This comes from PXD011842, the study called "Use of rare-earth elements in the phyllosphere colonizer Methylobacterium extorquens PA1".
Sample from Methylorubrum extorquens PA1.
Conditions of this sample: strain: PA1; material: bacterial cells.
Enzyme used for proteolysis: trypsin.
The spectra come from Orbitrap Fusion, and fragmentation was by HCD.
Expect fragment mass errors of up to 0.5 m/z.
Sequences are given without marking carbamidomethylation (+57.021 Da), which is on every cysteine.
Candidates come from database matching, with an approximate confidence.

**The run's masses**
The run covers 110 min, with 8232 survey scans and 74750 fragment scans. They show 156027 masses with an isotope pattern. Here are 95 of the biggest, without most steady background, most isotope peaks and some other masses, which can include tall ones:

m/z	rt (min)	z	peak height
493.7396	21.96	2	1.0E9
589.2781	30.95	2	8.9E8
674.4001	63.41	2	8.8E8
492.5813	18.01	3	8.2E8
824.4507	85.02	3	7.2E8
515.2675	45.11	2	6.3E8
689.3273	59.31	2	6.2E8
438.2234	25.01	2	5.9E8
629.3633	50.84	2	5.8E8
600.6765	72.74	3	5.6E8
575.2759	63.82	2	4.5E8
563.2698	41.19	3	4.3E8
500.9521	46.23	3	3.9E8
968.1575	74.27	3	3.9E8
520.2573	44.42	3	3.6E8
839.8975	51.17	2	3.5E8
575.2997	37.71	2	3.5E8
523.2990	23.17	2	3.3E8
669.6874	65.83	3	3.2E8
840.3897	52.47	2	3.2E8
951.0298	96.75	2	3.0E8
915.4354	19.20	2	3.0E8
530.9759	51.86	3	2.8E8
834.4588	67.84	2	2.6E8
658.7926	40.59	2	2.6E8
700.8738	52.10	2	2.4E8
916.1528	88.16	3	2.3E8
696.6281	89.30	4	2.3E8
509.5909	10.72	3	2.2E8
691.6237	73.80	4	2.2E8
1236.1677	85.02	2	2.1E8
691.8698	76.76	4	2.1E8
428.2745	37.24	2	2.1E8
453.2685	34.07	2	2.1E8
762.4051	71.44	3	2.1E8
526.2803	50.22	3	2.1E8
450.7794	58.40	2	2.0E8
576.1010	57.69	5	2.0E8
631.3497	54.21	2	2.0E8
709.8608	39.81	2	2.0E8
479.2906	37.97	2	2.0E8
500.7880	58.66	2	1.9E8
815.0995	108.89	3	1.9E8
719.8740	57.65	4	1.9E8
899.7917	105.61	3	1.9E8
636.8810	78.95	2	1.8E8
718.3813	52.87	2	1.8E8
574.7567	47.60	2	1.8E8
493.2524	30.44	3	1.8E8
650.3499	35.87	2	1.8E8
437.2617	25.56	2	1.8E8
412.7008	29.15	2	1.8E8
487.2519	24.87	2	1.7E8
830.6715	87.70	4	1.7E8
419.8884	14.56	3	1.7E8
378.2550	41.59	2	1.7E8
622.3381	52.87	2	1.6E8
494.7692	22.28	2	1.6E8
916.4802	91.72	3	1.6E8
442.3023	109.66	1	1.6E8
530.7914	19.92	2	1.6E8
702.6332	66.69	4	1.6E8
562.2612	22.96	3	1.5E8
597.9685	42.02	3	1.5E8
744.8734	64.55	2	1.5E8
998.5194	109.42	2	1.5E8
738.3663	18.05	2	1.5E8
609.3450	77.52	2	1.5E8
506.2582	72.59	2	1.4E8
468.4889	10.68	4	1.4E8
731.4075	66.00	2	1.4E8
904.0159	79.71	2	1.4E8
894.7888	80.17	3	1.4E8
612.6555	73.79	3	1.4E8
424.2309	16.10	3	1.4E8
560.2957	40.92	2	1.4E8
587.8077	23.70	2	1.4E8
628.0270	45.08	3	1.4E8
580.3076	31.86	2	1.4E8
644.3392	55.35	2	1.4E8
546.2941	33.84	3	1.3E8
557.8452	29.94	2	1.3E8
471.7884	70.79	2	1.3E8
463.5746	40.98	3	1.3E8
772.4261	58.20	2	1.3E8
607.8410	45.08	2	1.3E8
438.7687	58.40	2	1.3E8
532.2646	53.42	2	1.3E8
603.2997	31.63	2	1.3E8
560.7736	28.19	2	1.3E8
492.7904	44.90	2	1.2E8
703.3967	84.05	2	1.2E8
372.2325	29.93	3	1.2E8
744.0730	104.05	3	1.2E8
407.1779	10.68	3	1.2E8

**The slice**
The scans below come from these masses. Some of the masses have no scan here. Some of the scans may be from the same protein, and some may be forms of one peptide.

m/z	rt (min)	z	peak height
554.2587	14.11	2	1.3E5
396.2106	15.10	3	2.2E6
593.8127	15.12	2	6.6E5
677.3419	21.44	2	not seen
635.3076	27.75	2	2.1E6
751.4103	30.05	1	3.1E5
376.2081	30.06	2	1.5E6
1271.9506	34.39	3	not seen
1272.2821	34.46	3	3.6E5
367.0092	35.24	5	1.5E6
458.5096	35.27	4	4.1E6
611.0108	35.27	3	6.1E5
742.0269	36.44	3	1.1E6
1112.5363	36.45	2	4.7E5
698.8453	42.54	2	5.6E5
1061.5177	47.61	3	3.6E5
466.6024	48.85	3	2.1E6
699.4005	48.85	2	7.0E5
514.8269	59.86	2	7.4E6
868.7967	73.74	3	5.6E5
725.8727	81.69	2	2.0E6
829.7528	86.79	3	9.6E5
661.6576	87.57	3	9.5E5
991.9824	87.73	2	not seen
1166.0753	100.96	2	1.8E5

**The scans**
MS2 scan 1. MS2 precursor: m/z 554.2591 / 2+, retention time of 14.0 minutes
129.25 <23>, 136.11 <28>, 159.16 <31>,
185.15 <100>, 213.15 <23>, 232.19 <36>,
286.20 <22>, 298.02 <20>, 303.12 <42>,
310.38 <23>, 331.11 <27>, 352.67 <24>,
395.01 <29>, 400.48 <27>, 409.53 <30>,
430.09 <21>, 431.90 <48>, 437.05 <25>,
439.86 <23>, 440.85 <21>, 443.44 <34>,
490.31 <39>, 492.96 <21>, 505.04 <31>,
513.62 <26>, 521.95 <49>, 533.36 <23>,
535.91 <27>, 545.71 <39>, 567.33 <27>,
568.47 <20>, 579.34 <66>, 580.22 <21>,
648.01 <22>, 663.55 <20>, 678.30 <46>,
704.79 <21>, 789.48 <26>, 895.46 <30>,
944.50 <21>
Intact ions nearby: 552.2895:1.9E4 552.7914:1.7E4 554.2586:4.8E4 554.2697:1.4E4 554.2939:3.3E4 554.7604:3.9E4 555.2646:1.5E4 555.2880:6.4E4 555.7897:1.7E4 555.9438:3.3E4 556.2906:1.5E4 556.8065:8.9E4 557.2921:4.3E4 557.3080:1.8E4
Best match: VSDQVM[+15.9949]EAGR
Posterior probability: 0.99
From: Dimethylmenaquinone methyltransferase (TK0001_1870, A0A2N9AMF5, Methylorubrum extorquens)
Assignments: a2 at 159.16; y2 at 232.19; y3-NH3 at 286.20; y3 at 303.12; b4 at 430.09; y4 at 431.90; y9^2 at 505.04; y5 at 579.34; y5+i at 580.22; y6 at 678.30

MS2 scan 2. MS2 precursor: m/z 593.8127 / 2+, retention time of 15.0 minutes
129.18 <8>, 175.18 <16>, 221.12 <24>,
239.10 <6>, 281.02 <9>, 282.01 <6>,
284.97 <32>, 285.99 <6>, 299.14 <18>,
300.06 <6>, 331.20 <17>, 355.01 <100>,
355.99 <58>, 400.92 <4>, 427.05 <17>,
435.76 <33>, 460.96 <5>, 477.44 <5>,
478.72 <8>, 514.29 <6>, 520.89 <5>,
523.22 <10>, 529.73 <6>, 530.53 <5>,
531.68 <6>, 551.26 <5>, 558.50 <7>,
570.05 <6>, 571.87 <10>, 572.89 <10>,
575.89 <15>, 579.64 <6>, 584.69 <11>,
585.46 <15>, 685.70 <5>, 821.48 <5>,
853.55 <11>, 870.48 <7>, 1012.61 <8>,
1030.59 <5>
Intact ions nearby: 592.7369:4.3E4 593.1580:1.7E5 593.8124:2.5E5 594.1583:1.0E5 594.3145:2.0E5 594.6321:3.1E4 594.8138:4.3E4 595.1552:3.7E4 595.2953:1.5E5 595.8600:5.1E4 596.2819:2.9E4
Best match: AGSTPAELERR
Posterior probability: 0.99
From: Dimethylmenaquinone methyltransferase (TK0001_1870, A0A2N9AMF5, Methylorubrum extorquens)
Assignments: b2 at 129.18; y1 at 175.18; b4-H2O at 299.14; y2 at 331.20; y7-H2O^2 at 427.05; y7^2 at 435.76; y8-H2O^2 at 477.44; y9-H2O^2 at 520.89; y9^2 at 529.73; y10^2 at 558.50; parent-H2O^2 at 584.69; y7-NH3 at 853.55; y7 at 870.48; b10 at 1012.61

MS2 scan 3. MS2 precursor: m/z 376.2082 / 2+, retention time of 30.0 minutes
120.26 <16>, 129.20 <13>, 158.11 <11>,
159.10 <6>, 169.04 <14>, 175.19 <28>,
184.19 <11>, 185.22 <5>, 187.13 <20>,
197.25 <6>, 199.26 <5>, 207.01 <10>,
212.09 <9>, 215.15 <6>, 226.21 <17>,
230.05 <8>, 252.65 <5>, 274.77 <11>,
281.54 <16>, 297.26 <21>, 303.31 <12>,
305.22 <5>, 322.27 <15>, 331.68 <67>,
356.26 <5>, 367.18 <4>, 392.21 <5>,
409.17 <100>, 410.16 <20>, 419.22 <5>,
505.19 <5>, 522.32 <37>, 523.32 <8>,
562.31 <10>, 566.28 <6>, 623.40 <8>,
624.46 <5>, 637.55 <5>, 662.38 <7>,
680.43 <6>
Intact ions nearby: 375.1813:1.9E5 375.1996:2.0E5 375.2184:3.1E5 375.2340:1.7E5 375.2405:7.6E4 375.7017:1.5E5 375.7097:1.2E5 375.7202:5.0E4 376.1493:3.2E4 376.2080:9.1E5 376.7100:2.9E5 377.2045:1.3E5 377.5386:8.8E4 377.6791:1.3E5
Best match: AGTLSFR
Posterior probability: 0.99
From: Dimethylmenaquinone methyltransferase (TK0001_1870, A0A2N9AMF5, Methylorubrum extorquens)
Assignments: immonium F at 120.26; b2 at 129.20; y1-NH3 at 158.11; y1 at 175.19; b3-H2O at 212.09; b3 at 230.05; y2-NH3 at 305.22; y2 at 322.27; y6-H2O^2 at 331.68; y3-NH3 at 392.21; y3 at 409.17; y3+i at 410.16; y4 at 522.32; y4+i at 523.32; y5 at 623.40; y6-H2O at 662.38; y6 at 680.43

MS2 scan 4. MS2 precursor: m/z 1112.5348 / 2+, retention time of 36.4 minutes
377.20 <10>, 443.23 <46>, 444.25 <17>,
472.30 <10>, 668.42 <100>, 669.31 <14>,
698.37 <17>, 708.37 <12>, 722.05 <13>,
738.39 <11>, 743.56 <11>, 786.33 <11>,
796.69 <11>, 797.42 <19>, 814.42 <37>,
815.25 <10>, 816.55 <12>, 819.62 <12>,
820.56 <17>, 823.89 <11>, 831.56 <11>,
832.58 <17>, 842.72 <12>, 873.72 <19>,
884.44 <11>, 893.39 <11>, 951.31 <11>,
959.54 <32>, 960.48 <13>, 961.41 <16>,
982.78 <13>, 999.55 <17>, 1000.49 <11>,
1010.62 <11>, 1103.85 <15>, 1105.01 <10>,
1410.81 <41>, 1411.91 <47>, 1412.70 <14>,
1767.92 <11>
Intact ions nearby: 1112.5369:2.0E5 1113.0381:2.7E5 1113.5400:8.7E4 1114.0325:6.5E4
Best match: APSSNSGNVPAENPAYPQPAQK
Posterior probability: 0.90
From: Uncharacterized protein (TK0001_4459, A0A2N9AUQ4, Methylorubrum extorquens)
Assignments: y4 at 443.23; y4+i at 444.25; y6 at 668.42; y6+i at 669.31; b8-NH3 at 698.37; a9 at 786.33; b9-NH3 at 797.42; b9 at 814.42; b9+i at 815.25; y7 at 831.56; y17^2 or y8-H2O at 884.44; b10-H2O at 893.39; y9 at 999.55; y9+i at 1000.49; parent-H2O^2 at 1103.85; y13 at 1410.81; y17 at 1767.92

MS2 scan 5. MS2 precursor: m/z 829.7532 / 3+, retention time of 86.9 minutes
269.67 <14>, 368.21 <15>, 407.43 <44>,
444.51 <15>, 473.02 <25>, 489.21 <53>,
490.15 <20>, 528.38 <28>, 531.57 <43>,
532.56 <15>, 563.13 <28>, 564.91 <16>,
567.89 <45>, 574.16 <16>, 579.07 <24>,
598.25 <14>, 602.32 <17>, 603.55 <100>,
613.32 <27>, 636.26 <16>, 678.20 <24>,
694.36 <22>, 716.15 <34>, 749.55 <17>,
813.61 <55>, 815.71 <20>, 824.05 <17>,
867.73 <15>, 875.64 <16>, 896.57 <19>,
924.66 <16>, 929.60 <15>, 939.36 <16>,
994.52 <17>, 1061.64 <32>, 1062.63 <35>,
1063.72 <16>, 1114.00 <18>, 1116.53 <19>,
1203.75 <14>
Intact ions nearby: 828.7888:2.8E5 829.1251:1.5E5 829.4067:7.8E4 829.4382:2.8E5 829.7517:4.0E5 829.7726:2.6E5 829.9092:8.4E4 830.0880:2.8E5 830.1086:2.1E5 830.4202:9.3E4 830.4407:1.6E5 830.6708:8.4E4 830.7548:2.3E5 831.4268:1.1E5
Best match: RGGIGQALGNMFGLGGGMPGGLPGGMK
Posterior probability: 0.90
From: Signal recognition particle protein (ffh, B7KZ54, Methylorubrum extorquens)
Assignments: y9^2 at 407.43; y10^2 at 473.02; y5 at 489.21; y5+i at 490.15; b11^2 at 528.38; y6 at 602.32; y9 at 813.61; parent-H2O^3 at 824.05; y19^2 at 867.73; a10 at 896.57; y20^2 or b10 at 924.66

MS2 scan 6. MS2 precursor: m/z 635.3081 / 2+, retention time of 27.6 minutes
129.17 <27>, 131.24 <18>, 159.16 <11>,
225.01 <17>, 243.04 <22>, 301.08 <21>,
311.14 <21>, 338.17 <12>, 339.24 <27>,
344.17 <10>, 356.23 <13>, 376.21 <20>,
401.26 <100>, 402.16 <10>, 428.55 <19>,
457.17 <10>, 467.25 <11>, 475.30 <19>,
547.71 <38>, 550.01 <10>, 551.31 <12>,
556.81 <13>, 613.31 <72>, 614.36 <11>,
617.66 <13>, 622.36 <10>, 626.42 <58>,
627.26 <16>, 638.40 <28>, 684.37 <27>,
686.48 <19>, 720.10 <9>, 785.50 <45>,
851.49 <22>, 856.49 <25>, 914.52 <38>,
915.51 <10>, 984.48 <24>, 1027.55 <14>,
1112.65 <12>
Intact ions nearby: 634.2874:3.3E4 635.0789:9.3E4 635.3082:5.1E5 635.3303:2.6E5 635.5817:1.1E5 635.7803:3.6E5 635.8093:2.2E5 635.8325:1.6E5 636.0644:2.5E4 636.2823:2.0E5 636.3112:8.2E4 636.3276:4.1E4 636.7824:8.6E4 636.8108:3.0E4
Best match: QNLETAPDPER
Posterior probability: 0.99
From: Dimethylmenaquinone methyltransferase (TK0001_1870, A0A2N9AMF5, Methylorubrum extorquens)
Assignments: b2 at 243.04; b3-H2O at 338.17; b3-NH3 at 339.24; b3 at 356.23; y3 at 401.26; y3+i at 402.16; b4-H2O at 467.25; y5 at 613.31; y5+i at 614.36; parent-H2O^2 at 626.42; y6 at 684.37; y7 at 785.50; b8-H2O at 851.49; y8 at 914.52; y8+i at 915.51; y9 at 1027.55

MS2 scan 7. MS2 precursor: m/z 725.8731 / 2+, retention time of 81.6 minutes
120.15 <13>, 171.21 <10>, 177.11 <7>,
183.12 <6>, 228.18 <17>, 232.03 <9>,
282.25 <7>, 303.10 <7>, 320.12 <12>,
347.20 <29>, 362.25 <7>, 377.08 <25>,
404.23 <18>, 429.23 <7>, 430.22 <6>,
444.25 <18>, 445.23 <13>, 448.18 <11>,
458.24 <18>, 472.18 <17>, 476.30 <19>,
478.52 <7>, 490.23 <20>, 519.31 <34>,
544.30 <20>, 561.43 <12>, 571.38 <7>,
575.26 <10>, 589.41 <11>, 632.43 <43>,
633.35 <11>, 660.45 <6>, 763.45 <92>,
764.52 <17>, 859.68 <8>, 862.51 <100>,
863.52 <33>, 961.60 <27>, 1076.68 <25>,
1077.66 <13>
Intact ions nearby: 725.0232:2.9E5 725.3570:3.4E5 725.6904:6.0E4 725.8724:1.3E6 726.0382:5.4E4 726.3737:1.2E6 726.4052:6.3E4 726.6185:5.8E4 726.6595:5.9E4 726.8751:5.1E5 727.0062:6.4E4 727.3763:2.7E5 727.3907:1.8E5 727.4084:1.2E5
Best match: LGGFDVVMLDTAGR
Posterior probability: 0.99
From: Signal recognition particle protein (ffh, B7KZ54, Methylorubrum extorquens)
Assignments: immonium F at 120.15; b2 at 171.21; b3 at 228.18; y3 at 303.10; a4 at 347.20; y4 at 404.23; b5-H2O or y9-H2O^2 at 472.18; b5 at 490.23; y5 at 519.31; a6 at 561.43; b6-H2O at 571.38; b6 at 589.41; y6 at 632.43; y6+i at 633.35; y7 at 763.45; y7+i at 764.52; y8 at 862.51; y8+i at 863.52; y9 at 961.60; y10 at 1076.68; y10+i at 1077.66

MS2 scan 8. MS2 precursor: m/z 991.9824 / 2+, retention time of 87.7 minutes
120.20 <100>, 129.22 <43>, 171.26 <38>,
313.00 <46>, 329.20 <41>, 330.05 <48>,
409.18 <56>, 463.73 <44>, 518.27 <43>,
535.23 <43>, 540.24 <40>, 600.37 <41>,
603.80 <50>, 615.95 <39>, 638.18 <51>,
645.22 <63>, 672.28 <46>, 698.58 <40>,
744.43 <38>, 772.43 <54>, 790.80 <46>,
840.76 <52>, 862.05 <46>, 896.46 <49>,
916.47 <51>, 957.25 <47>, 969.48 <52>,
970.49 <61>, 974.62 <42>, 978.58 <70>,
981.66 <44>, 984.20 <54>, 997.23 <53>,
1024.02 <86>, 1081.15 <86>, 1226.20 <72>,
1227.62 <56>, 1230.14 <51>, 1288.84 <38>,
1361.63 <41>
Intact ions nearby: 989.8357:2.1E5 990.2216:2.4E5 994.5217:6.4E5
Best match: GKFDLEDLSMQLAQMEK
Posterior probability: 0.60
From: Signal recognition particle protein (ffh, B7KZ54, Methylorubrum extorquens), if the peptide is right
Assignments: immonium F at 120.20; y4 at 535.23; b6-H2O at 672.28; y8 at 978.58

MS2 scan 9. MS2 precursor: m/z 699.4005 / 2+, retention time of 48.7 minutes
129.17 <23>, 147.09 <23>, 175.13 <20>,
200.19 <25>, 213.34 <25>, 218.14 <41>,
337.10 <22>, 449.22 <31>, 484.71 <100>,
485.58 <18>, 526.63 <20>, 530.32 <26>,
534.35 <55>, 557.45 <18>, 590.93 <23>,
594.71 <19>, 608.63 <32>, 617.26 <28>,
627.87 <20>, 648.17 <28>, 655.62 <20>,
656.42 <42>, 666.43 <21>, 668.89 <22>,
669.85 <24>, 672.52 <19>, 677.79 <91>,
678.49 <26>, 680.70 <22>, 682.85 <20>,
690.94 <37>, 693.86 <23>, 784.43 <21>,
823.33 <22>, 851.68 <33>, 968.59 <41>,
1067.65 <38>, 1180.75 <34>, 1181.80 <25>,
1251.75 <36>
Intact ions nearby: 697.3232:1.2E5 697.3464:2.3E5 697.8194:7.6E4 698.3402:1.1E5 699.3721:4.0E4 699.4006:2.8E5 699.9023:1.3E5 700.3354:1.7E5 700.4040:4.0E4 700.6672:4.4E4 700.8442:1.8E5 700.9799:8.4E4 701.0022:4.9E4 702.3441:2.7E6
Best match: RPAAMEQLAVLAK
Posterior probability: 0.99
From: Signal recognition particle protein (ffh, B7KZ54, Methylorubrum extorquens)
Assignments: a1 or y1-H2O at 129.17; y1 at 147.09; y2-H2O at 200.19; y2 at 218.14; b8^2 at 449.22; b10^2 at 534.35; b11^2 at 590.93; b6 at 656.42; b7 at 784.43; b9 at 968.59; b10 at 1067.65; b11 at 1180.75; b11+i at 1181.80; b12 at 1251.75

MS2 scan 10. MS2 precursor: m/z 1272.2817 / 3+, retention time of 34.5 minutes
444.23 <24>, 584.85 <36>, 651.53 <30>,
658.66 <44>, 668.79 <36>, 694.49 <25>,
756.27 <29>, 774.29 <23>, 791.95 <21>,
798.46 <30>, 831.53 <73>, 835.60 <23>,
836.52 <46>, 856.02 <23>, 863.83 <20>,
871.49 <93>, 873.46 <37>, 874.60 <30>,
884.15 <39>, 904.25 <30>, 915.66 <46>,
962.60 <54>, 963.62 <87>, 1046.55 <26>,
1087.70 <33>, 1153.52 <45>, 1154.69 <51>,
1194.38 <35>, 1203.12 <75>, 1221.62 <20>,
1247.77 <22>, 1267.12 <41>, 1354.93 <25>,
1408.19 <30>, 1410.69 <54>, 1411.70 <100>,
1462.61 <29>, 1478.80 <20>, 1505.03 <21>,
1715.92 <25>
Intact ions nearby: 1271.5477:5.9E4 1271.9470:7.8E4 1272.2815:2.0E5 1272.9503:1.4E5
Best match: SQESSREVTTGSVNKAPSSNSGNVPAENPAYPQPAQK via the M+1 peak
Posterior probability: 0.45
From: Uncharacterized protein (TK0001_4459, A0A2N9AUQ4, Methylorubrum extorquens), if the peptide is right
Assignments: y7 at 831.53; y25^3 at 856.02; y27^3 at 904.25; b23^2 at 1153.52; a12 at 1221.62; y27^2 at 1354.93; b28^2 at 1408.19; y13 at 1410.69; b14 at 1462.61

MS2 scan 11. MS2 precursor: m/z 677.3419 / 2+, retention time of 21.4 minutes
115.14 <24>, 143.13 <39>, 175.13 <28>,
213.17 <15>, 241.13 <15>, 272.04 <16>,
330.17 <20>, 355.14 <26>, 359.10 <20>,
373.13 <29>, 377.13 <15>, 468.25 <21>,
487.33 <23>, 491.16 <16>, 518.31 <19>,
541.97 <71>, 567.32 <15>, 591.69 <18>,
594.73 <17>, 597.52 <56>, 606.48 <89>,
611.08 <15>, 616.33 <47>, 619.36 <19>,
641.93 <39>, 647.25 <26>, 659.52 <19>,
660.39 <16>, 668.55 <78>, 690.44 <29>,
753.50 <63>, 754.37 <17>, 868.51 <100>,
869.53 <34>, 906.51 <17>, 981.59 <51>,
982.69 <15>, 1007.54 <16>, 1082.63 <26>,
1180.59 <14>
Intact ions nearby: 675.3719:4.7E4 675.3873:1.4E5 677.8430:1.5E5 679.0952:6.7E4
Best match: AAETIDHEQALR
Posterior probability: 0.99
From: Signal recognition particle protein (ffh, B7KZ54, Methylorubrum extorquens)
Assignments: a2 at 115.14; b2 at 143.13; y1 at 175.13; b3 at 272.04; b4-H2O at 355.14; b4 at 373.13; b5-H2O at 468.25; y4 at 487.33; y9^2 at 541.97; y10-H2O^2 at 597.52; y10^2 at 606.48; y5 at 616.33; y11^2 at 641.93; parent-H2O^2 at 668.55; y6 at 753.50; y6+i at 754.37; y7 at 868.51; y7+i at 869.53; y8 at 981.59; y8+i at 982.69; y9 at 1082.63

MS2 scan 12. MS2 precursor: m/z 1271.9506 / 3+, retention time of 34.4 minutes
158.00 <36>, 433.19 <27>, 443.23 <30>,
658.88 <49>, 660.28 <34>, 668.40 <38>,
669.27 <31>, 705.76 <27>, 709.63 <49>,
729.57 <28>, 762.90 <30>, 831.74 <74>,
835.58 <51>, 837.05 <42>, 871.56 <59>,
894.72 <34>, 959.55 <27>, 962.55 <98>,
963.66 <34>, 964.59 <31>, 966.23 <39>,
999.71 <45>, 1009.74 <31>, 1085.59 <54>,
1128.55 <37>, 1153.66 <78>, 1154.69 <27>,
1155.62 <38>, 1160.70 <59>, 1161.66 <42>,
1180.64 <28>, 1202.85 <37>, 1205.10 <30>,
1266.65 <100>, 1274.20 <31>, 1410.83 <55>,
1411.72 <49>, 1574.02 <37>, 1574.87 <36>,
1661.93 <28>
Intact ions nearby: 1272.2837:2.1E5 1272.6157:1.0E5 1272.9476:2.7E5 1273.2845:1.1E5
Relative to scan 4, this peptide measures about 1589.77 Da heavier. Recurring here: that scan's y4, y6, y9 and y13.
Best match: SQESSREVTTGSVNKAPSSNSGNVPAENPAYPQPAQK
Posterior probability: 0.60
From: Uncharacterized protein (TK0001_4459, A0A2N9AUQ4, Methylorubrum extorquens), if the peptide is right
Assignments: y4 at 443.23; y6 at 668.40; y13^2 at 705.76; y7 or b16^2 at 831.74; y9 at 999.71; y33^3 at 1128.55; b35^3 at 1180.64; b24^2 at 1202.85; y13 at 1410.83; y13+i at 1411.72; b31^2 at 1574.02; b16 at 1661.93

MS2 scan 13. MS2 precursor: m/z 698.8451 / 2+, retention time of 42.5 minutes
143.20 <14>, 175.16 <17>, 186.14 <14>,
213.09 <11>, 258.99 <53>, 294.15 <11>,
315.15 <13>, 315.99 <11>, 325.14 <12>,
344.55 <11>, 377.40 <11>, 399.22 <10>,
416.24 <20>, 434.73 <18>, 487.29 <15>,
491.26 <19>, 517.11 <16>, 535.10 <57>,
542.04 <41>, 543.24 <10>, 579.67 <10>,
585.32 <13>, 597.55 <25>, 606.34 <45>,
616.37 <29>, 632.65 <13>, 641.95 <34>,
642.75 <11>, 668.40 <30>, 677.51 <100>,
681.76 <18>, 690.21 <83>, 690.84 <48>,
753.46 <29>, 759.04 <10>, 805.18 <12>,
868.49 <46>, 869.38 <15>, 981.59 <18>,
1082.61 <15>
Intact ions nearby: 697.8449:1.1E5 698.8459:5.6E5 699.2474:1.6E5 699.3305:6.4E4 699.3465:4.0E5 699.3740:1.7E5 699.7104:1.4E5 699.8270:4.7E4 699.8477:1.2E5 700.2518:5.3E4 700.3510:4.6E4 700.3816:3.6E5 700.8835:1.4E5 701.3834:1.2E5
Relative to scan 11, the neutral mass is about 43.01 Da heavier. Recurring here: that scan's y5, y6, y7, y8, y9, y9^2, y10^2 and y11^2. Shifted by that mass: scan 11's b2 to 186.14, b3 to 315.15, b4 to 416.24.
Best match: [+43.0058]-AAETIDHEQALR
Posterior probability: 0.80
From: Signal recognition particle protein (ffh, B7KZ54, Methylorubrum extorquens), if the peptide is right
Assignments: y1 at 175.16; b2 at 186.14; b3 at 315.15; y6^2 at 377.40; b4-NH3 at 399.22; b4 at 416.24; y7^2 at 434.73; y4 at 487.29; y8^2 at 491.26; y9^2 at 542.04; y10^2 at 606.34; y5 at 616.37; y11^2 at 641.95; parent-H2O^2 at 690.21; y6 at 753.46; y7 at 868.49; y7+i at 869.38; y8 at 981.59; y9 at 1082.61

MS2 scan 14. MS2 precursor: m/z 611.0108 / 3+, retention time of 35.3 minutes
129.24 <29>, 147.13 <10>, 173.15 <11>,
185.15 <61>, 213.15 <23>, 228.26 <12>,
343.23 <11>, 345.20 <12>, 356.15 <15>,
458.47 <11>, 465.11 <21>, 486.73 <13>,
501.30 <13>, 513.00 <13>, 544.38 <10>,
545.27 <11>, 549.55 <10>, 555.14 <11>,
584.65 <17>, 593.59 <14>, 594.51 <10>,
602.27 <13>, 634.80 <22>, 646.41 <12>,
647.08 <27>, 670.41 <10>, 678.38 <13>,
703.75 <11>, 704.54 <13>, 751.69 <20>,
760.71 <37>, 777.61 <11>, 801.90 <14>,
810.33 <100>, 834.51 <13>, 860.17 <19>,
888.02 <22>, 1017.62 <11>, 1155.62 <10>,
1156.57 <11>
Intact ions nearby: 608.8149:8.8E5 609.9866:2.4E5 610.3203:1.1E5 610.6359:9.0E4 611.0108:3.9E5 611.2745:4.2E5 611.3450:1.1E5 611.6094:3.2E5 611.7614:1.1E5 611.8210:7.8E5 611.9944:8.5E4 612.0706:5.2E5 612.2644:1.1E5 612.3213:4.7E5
Best match: LVVLDHHASSIDQLKR
Posterior probability: 0.90
From: Dimethylmenaquinone methyltransferase (TK0001_1870, A0A2N9AMF5, Methylorubrum extorquens)
Assignments: a2 at 185.15; b2 at 213.15; b9^2 at 486.73; y4 at 544.38; y11^2 at 646.41; y12^2 at 703.75; y13^2 at 760.71; y14^2 at 810.33; y9 at 1017.62

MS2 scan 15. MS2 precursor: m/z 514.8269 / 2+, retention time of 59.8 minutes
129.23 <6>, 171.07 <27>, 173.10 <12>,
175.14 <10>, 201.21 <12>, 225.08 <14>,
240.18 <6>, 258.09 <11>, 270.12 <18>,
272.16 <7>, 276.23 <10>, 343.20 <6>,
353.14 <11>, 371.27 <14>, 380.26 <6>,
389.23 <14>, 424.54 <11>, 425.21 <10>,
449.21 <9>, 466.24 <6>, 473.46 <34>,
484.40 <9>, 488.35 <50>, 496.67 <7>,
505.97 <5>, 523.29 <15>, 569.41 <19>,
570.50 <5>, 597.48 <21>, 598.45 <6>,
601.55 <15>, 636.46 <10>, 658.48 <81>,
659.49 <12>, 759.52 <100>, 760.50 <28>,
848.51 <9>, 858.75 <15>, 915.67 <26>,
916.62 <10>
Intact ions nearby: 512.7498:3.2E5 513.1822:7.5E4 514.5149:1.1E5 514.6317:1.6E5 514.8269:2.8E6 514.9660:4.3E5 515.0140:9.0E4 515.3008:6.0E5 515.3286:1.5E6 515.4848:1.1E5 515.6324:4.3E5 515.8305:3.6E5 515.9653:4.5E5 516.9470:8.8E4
Best match: LGVTGIVLTR
Posterior probability: 0.99
From: Signal recognition particle protein (ffh, B7KZ54, Methylorubrum extorquens)
Assignments: b2 at 171.07; y1 at 175.14; b3 at 270.12; y2 at 276.23; a4 at 343.20; b4 at 371.27; y7^2 at 380.26; y3 at 389.23; y4 at 488.35; parent-H2O^2 at 505.97; b6-H2O at 523.29; y5 at 601.55; y6 at 658.48; y6+i at 659.49; y7 at 759.52; y7+i at 760.50; y9 at 915.67; y9+i at 916.62

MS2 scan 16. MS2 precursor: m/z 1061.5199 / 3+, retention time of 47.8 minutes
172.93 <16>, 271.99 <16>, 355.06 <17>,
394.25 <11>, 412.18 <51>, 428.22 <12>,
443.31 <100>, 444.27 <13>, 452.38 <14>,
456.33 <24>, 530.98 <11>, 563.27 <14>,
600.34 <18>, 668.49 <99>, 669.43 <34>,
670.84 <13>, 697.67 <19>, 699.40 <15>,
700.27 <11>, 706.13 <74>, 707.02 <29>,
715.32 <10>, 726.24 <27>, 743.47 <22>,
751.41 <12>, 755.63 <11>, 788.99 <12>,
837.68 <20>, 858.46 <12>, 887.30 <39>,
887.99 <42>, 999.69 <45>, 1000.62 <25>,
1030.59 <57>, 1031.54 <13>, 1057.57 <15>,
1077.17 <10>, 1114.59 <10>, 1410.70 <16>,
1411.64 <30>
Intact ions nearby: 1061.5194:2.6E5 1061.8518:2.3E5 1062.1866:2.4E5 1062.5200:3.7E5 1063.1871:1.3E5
Best match: [+43.0058]-EVTTGSVNKAPSSNSGNVPAENPAYPQPAQK
Posterior probability: 0.40
From: Uncharacterized protein (TK0001_4459, A0A2N9AUQ4, Methylorubrum extorquens), if the peptide is right
Assignments: b1 at 172.93; b2 at 271.99; b3-H2O at 355.06; y4 at 443.31; y4+i at 444.27; b4-H2O at 456.33; b6-H2O at 600.34; y6 at 668.49; y6+i at 669.43; b7-H2O at 699.40; y13^2 at 706.13; y14^2 at 755.63; b17^2 at 837.68; b18^2 at 887.30; y9 at 999.69; y9+i at 1000.62; b10 at 1030.59; b10+i at 1031.54; y21^2 at 1077.17; y13 at 1410.70

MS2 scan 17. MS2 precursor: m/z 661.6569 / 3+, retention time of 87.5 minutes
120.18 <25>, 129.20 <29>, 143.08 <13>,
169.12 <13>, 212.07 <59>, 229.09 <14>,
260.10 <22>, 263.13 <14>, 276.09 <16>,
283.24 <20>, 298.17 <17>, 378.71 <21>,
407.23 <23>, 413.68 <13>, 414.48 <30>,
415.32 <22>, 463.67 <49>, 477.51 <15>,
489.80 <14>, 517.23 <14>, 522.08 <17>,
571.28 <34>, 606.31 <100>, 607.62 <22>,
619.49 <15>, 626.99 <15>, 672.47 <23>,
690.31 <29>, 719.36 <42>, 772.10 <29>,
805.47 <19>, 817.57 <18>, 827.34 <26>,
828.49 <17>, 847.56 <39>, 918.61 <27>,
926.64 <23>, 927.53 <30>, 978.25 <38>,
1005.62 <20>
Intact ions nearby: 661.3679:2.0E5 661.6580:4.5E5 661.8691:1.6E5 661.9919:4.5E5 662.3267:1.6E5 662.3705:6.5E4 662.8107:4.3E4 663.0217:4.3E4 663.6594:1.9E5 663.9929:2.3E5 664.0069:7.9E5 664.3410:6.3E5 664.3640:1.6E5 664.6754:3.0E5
Best match: GKFDLEDLSMQLAQMEK
Posterior probability: 0.99
From: Signal recognition particle protein (ffh, B7KZ54, Methylorubrum extorquens)
Assignments: immonium F at 120.18; y1-H2O at 129.20; b2-NH3 at 169.12; y2 at 276.09; y3 at 407.23; y8^2 at 489.80; y4-H2O at 517.23; y5 at 606.31; b6-H2O at 672.47; b6 at 690.31; y6 at 719.36; b7 at 805.47; y7 at 847.56; b8 at 918.61; y8 at 978.25; b9 at 1005.62

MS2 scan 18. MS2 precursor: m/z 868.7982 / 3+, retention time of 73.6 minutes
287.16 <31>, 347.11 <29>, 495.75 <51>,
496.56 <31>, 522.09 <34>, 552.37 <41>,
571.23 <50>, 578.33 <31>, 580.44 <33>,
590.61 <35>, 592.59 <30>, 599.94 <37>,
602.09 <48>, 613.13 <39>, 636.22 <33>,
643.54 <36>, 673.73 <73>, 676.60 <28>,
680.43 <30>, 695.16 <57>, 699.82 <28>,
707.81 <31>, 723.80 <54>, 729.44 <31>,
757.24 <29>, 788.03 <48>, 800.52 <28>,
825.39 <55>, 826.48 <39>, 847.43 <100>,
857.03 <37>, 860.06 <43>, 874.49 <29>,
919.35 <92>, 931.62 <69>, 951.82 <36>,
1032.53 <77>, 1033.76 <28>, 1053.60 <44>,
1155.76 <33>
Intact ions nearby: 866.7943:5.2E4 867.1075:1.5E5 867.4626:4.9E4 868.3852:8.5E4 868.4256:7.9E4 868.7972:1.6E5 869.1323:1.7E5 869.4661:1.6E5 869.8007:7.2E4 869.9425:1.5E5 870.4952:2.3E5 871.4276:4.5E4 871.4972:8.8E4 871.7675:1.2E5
Best match: [+43.0058]-AATKPHEVLLVADALTGQDAVNTAR
Posterior probability: 0.35
From: Signal recognition particle protein (ffh, B7KZ54, Methylorubrum extorquens), if the peptide is right
Assignments: b3 at 287.16; y3 at 347.11; b9^2 at 495.75; b10^2 at 552.37; b11^2 at 602.09; b20-H2O^3 at 676.60; b13^2 at 695.16; y8 at 874.49; y9 at 931.62; y10 at 1032.53

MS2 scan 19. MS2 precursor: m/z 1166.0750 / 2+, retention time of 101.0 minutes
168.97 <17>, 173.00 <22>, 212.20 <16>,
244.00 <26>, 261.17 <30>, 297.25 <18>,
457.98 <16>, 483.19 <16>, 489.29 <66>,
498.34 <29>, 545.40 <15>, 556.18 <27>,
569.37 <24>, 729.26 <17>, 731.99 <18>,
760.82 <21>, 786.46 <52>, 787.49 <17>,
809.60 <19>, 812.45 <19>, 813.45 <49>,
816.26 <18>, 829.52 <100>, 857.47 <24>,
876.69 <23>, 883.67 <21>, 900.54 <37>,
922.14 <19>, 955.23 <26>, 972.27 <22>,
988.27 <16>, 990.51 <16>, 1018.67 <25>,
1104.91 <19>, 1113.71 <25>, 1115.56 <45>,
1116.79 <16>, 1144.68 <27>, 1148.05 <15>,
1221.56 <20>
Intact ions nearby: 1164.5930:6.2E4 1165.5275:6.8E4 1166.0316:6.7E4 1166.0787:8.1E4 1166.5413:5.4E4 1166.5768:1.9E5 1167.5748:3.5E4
Best match: GGIGQALGNMFGLGGGMPGGLPGGMK
Posterior probability: 0.60
From: Signal recognition particle protein (ffh, B7KZ54, Methylorubrum extorquens), if the peptide is right
Assignments: y2-NH3 at 261.17; y5 at 489.29; a7 at 569.37; y9 at 813.45; a11 at 1018.67; y13 at 1115.56

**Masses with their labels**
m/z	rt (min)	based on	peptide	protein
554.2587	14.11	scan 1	VSDQVM[+15.9949]EAGR	Dimethylmenaquinone methyltransferase (A0A2N9AMF5)
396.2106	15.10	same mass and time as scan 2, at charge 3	AGSTPAELERR	Dimethylmenaquinone methyltransferase (A0A2N9AMF5)
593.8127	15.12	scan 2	AGSTPAELERR	Dimethylmenaquinone methyltransferase (A0A2N9AMF5)
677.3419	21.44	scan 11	AAETIDHEQALR	ffh
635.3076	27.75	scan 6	QNLETAPDPER	Dimethylmenaquinone methyltransferase (A0A2N9AMF5)
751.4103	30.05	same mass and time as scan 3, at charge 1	AGTLSFR	Dimethylmenaquinone methyltransferase (A0A2N9AMF5)
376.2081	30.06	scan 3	AGTLSFR	Dimethylmenaquinone methyltransferase (A0A2N9AMF5)
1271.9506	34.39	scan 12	SQESSREVTTGSVNKAPSSNSGNVPAENPAYPQPAQK (uncertain)	Uncharacterized protein (A0A2N9AUQ4), if the peptide is right
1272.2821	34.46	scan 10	SQESSREVTTGSVNKAPSSNSGNVPAENPAYPQPAQK via the M+1 peak (only a guess)	Uncharacterized protein (A0A2N9AUQ4), if the peptide is right
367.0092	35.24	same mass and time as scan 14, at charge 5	LVVLDHHASSIDQLKR	Dimethylmenaquinone methyltransferase (A0A2N9AMF5)
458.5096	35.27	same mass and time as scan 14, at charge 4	LVVLDHHASSIDQLKR	Dimethylmenaquinone methyltransferase (A0A2N9AMF5)
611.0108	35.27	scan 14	LVVLDHHASSIDQLKR	Dimethylmenaquinone methyltransferase (A0A2N9AMF5)
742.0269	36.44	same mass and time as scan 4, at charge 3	APSSNSGNVPAENPAYPQPAQK	Uncharacterized protein (A0A2N9AUQ4)
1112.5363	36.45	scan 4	APSSNSGNVPAENPAYPQPAQK	Uncharacterized protein (A0A2N9AUQ4)
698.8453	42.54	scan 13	[+43.0058]-AAETIDHEQALR (uncertain)	ffh, if the peptide is right
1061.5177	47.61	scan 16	[+43.0058]-EVTTGSVNKAPSSNSGNVPAENPAYPQPAQK (only a guess)	Uncharacterized protein (A0A2N9AUQ4), if the peptide is right
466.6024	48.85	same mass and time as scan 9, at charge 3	RPAAMEQLAVLAK	ffh
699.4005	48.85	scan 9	RPAAMEQLAVLAK	ffh
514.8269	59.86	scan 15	LGVTGIVLTR	ffh
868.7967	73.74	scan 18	[+43.0058]-AATKPHEVLLVADALTGQDAVNTAR (only a guess)	ffh, if the peptide is right
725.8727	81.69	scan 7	LGGFDVVMLDTAGR	ffh
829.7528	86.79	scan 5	RGGIGQALGNMFGLGGGMPGGLPGGMK	ffh
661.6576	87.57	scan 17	GKFDLEDLSMQLAQMEK	ffh
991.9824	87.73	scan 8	GKFDLEDLSMQLAQMEK (uncertain)	ffh, if the peptide is right
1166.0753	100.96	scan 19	GGIGQALGNMFGLGGGMPGGLPGGMK (uncertain)	ffh, if the peptide is right

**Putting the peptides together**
- Scans 1, 2, 3, 6 and 14: 5 peptides of Dimethylmenaquinone methyltransferase (TK0001_1870, A0A2N9AMF5, Methylorubrum extorquens). These scans cover residues 95-121, 232-242, 303-312 and 322-328 of its 393 residues.
- Scans 5, 7, 9, 11, 15 and 17: 6 peptides of Signal recognition particle protein (ffh, B7KZ54, Methylorubrum extorquens). These scans cover residues 141-153, 181-194, 240-249, 307-318, 326-342 and 435-461 of its 520 residues. Scans 8, 13, 18 and 19 may belong here too.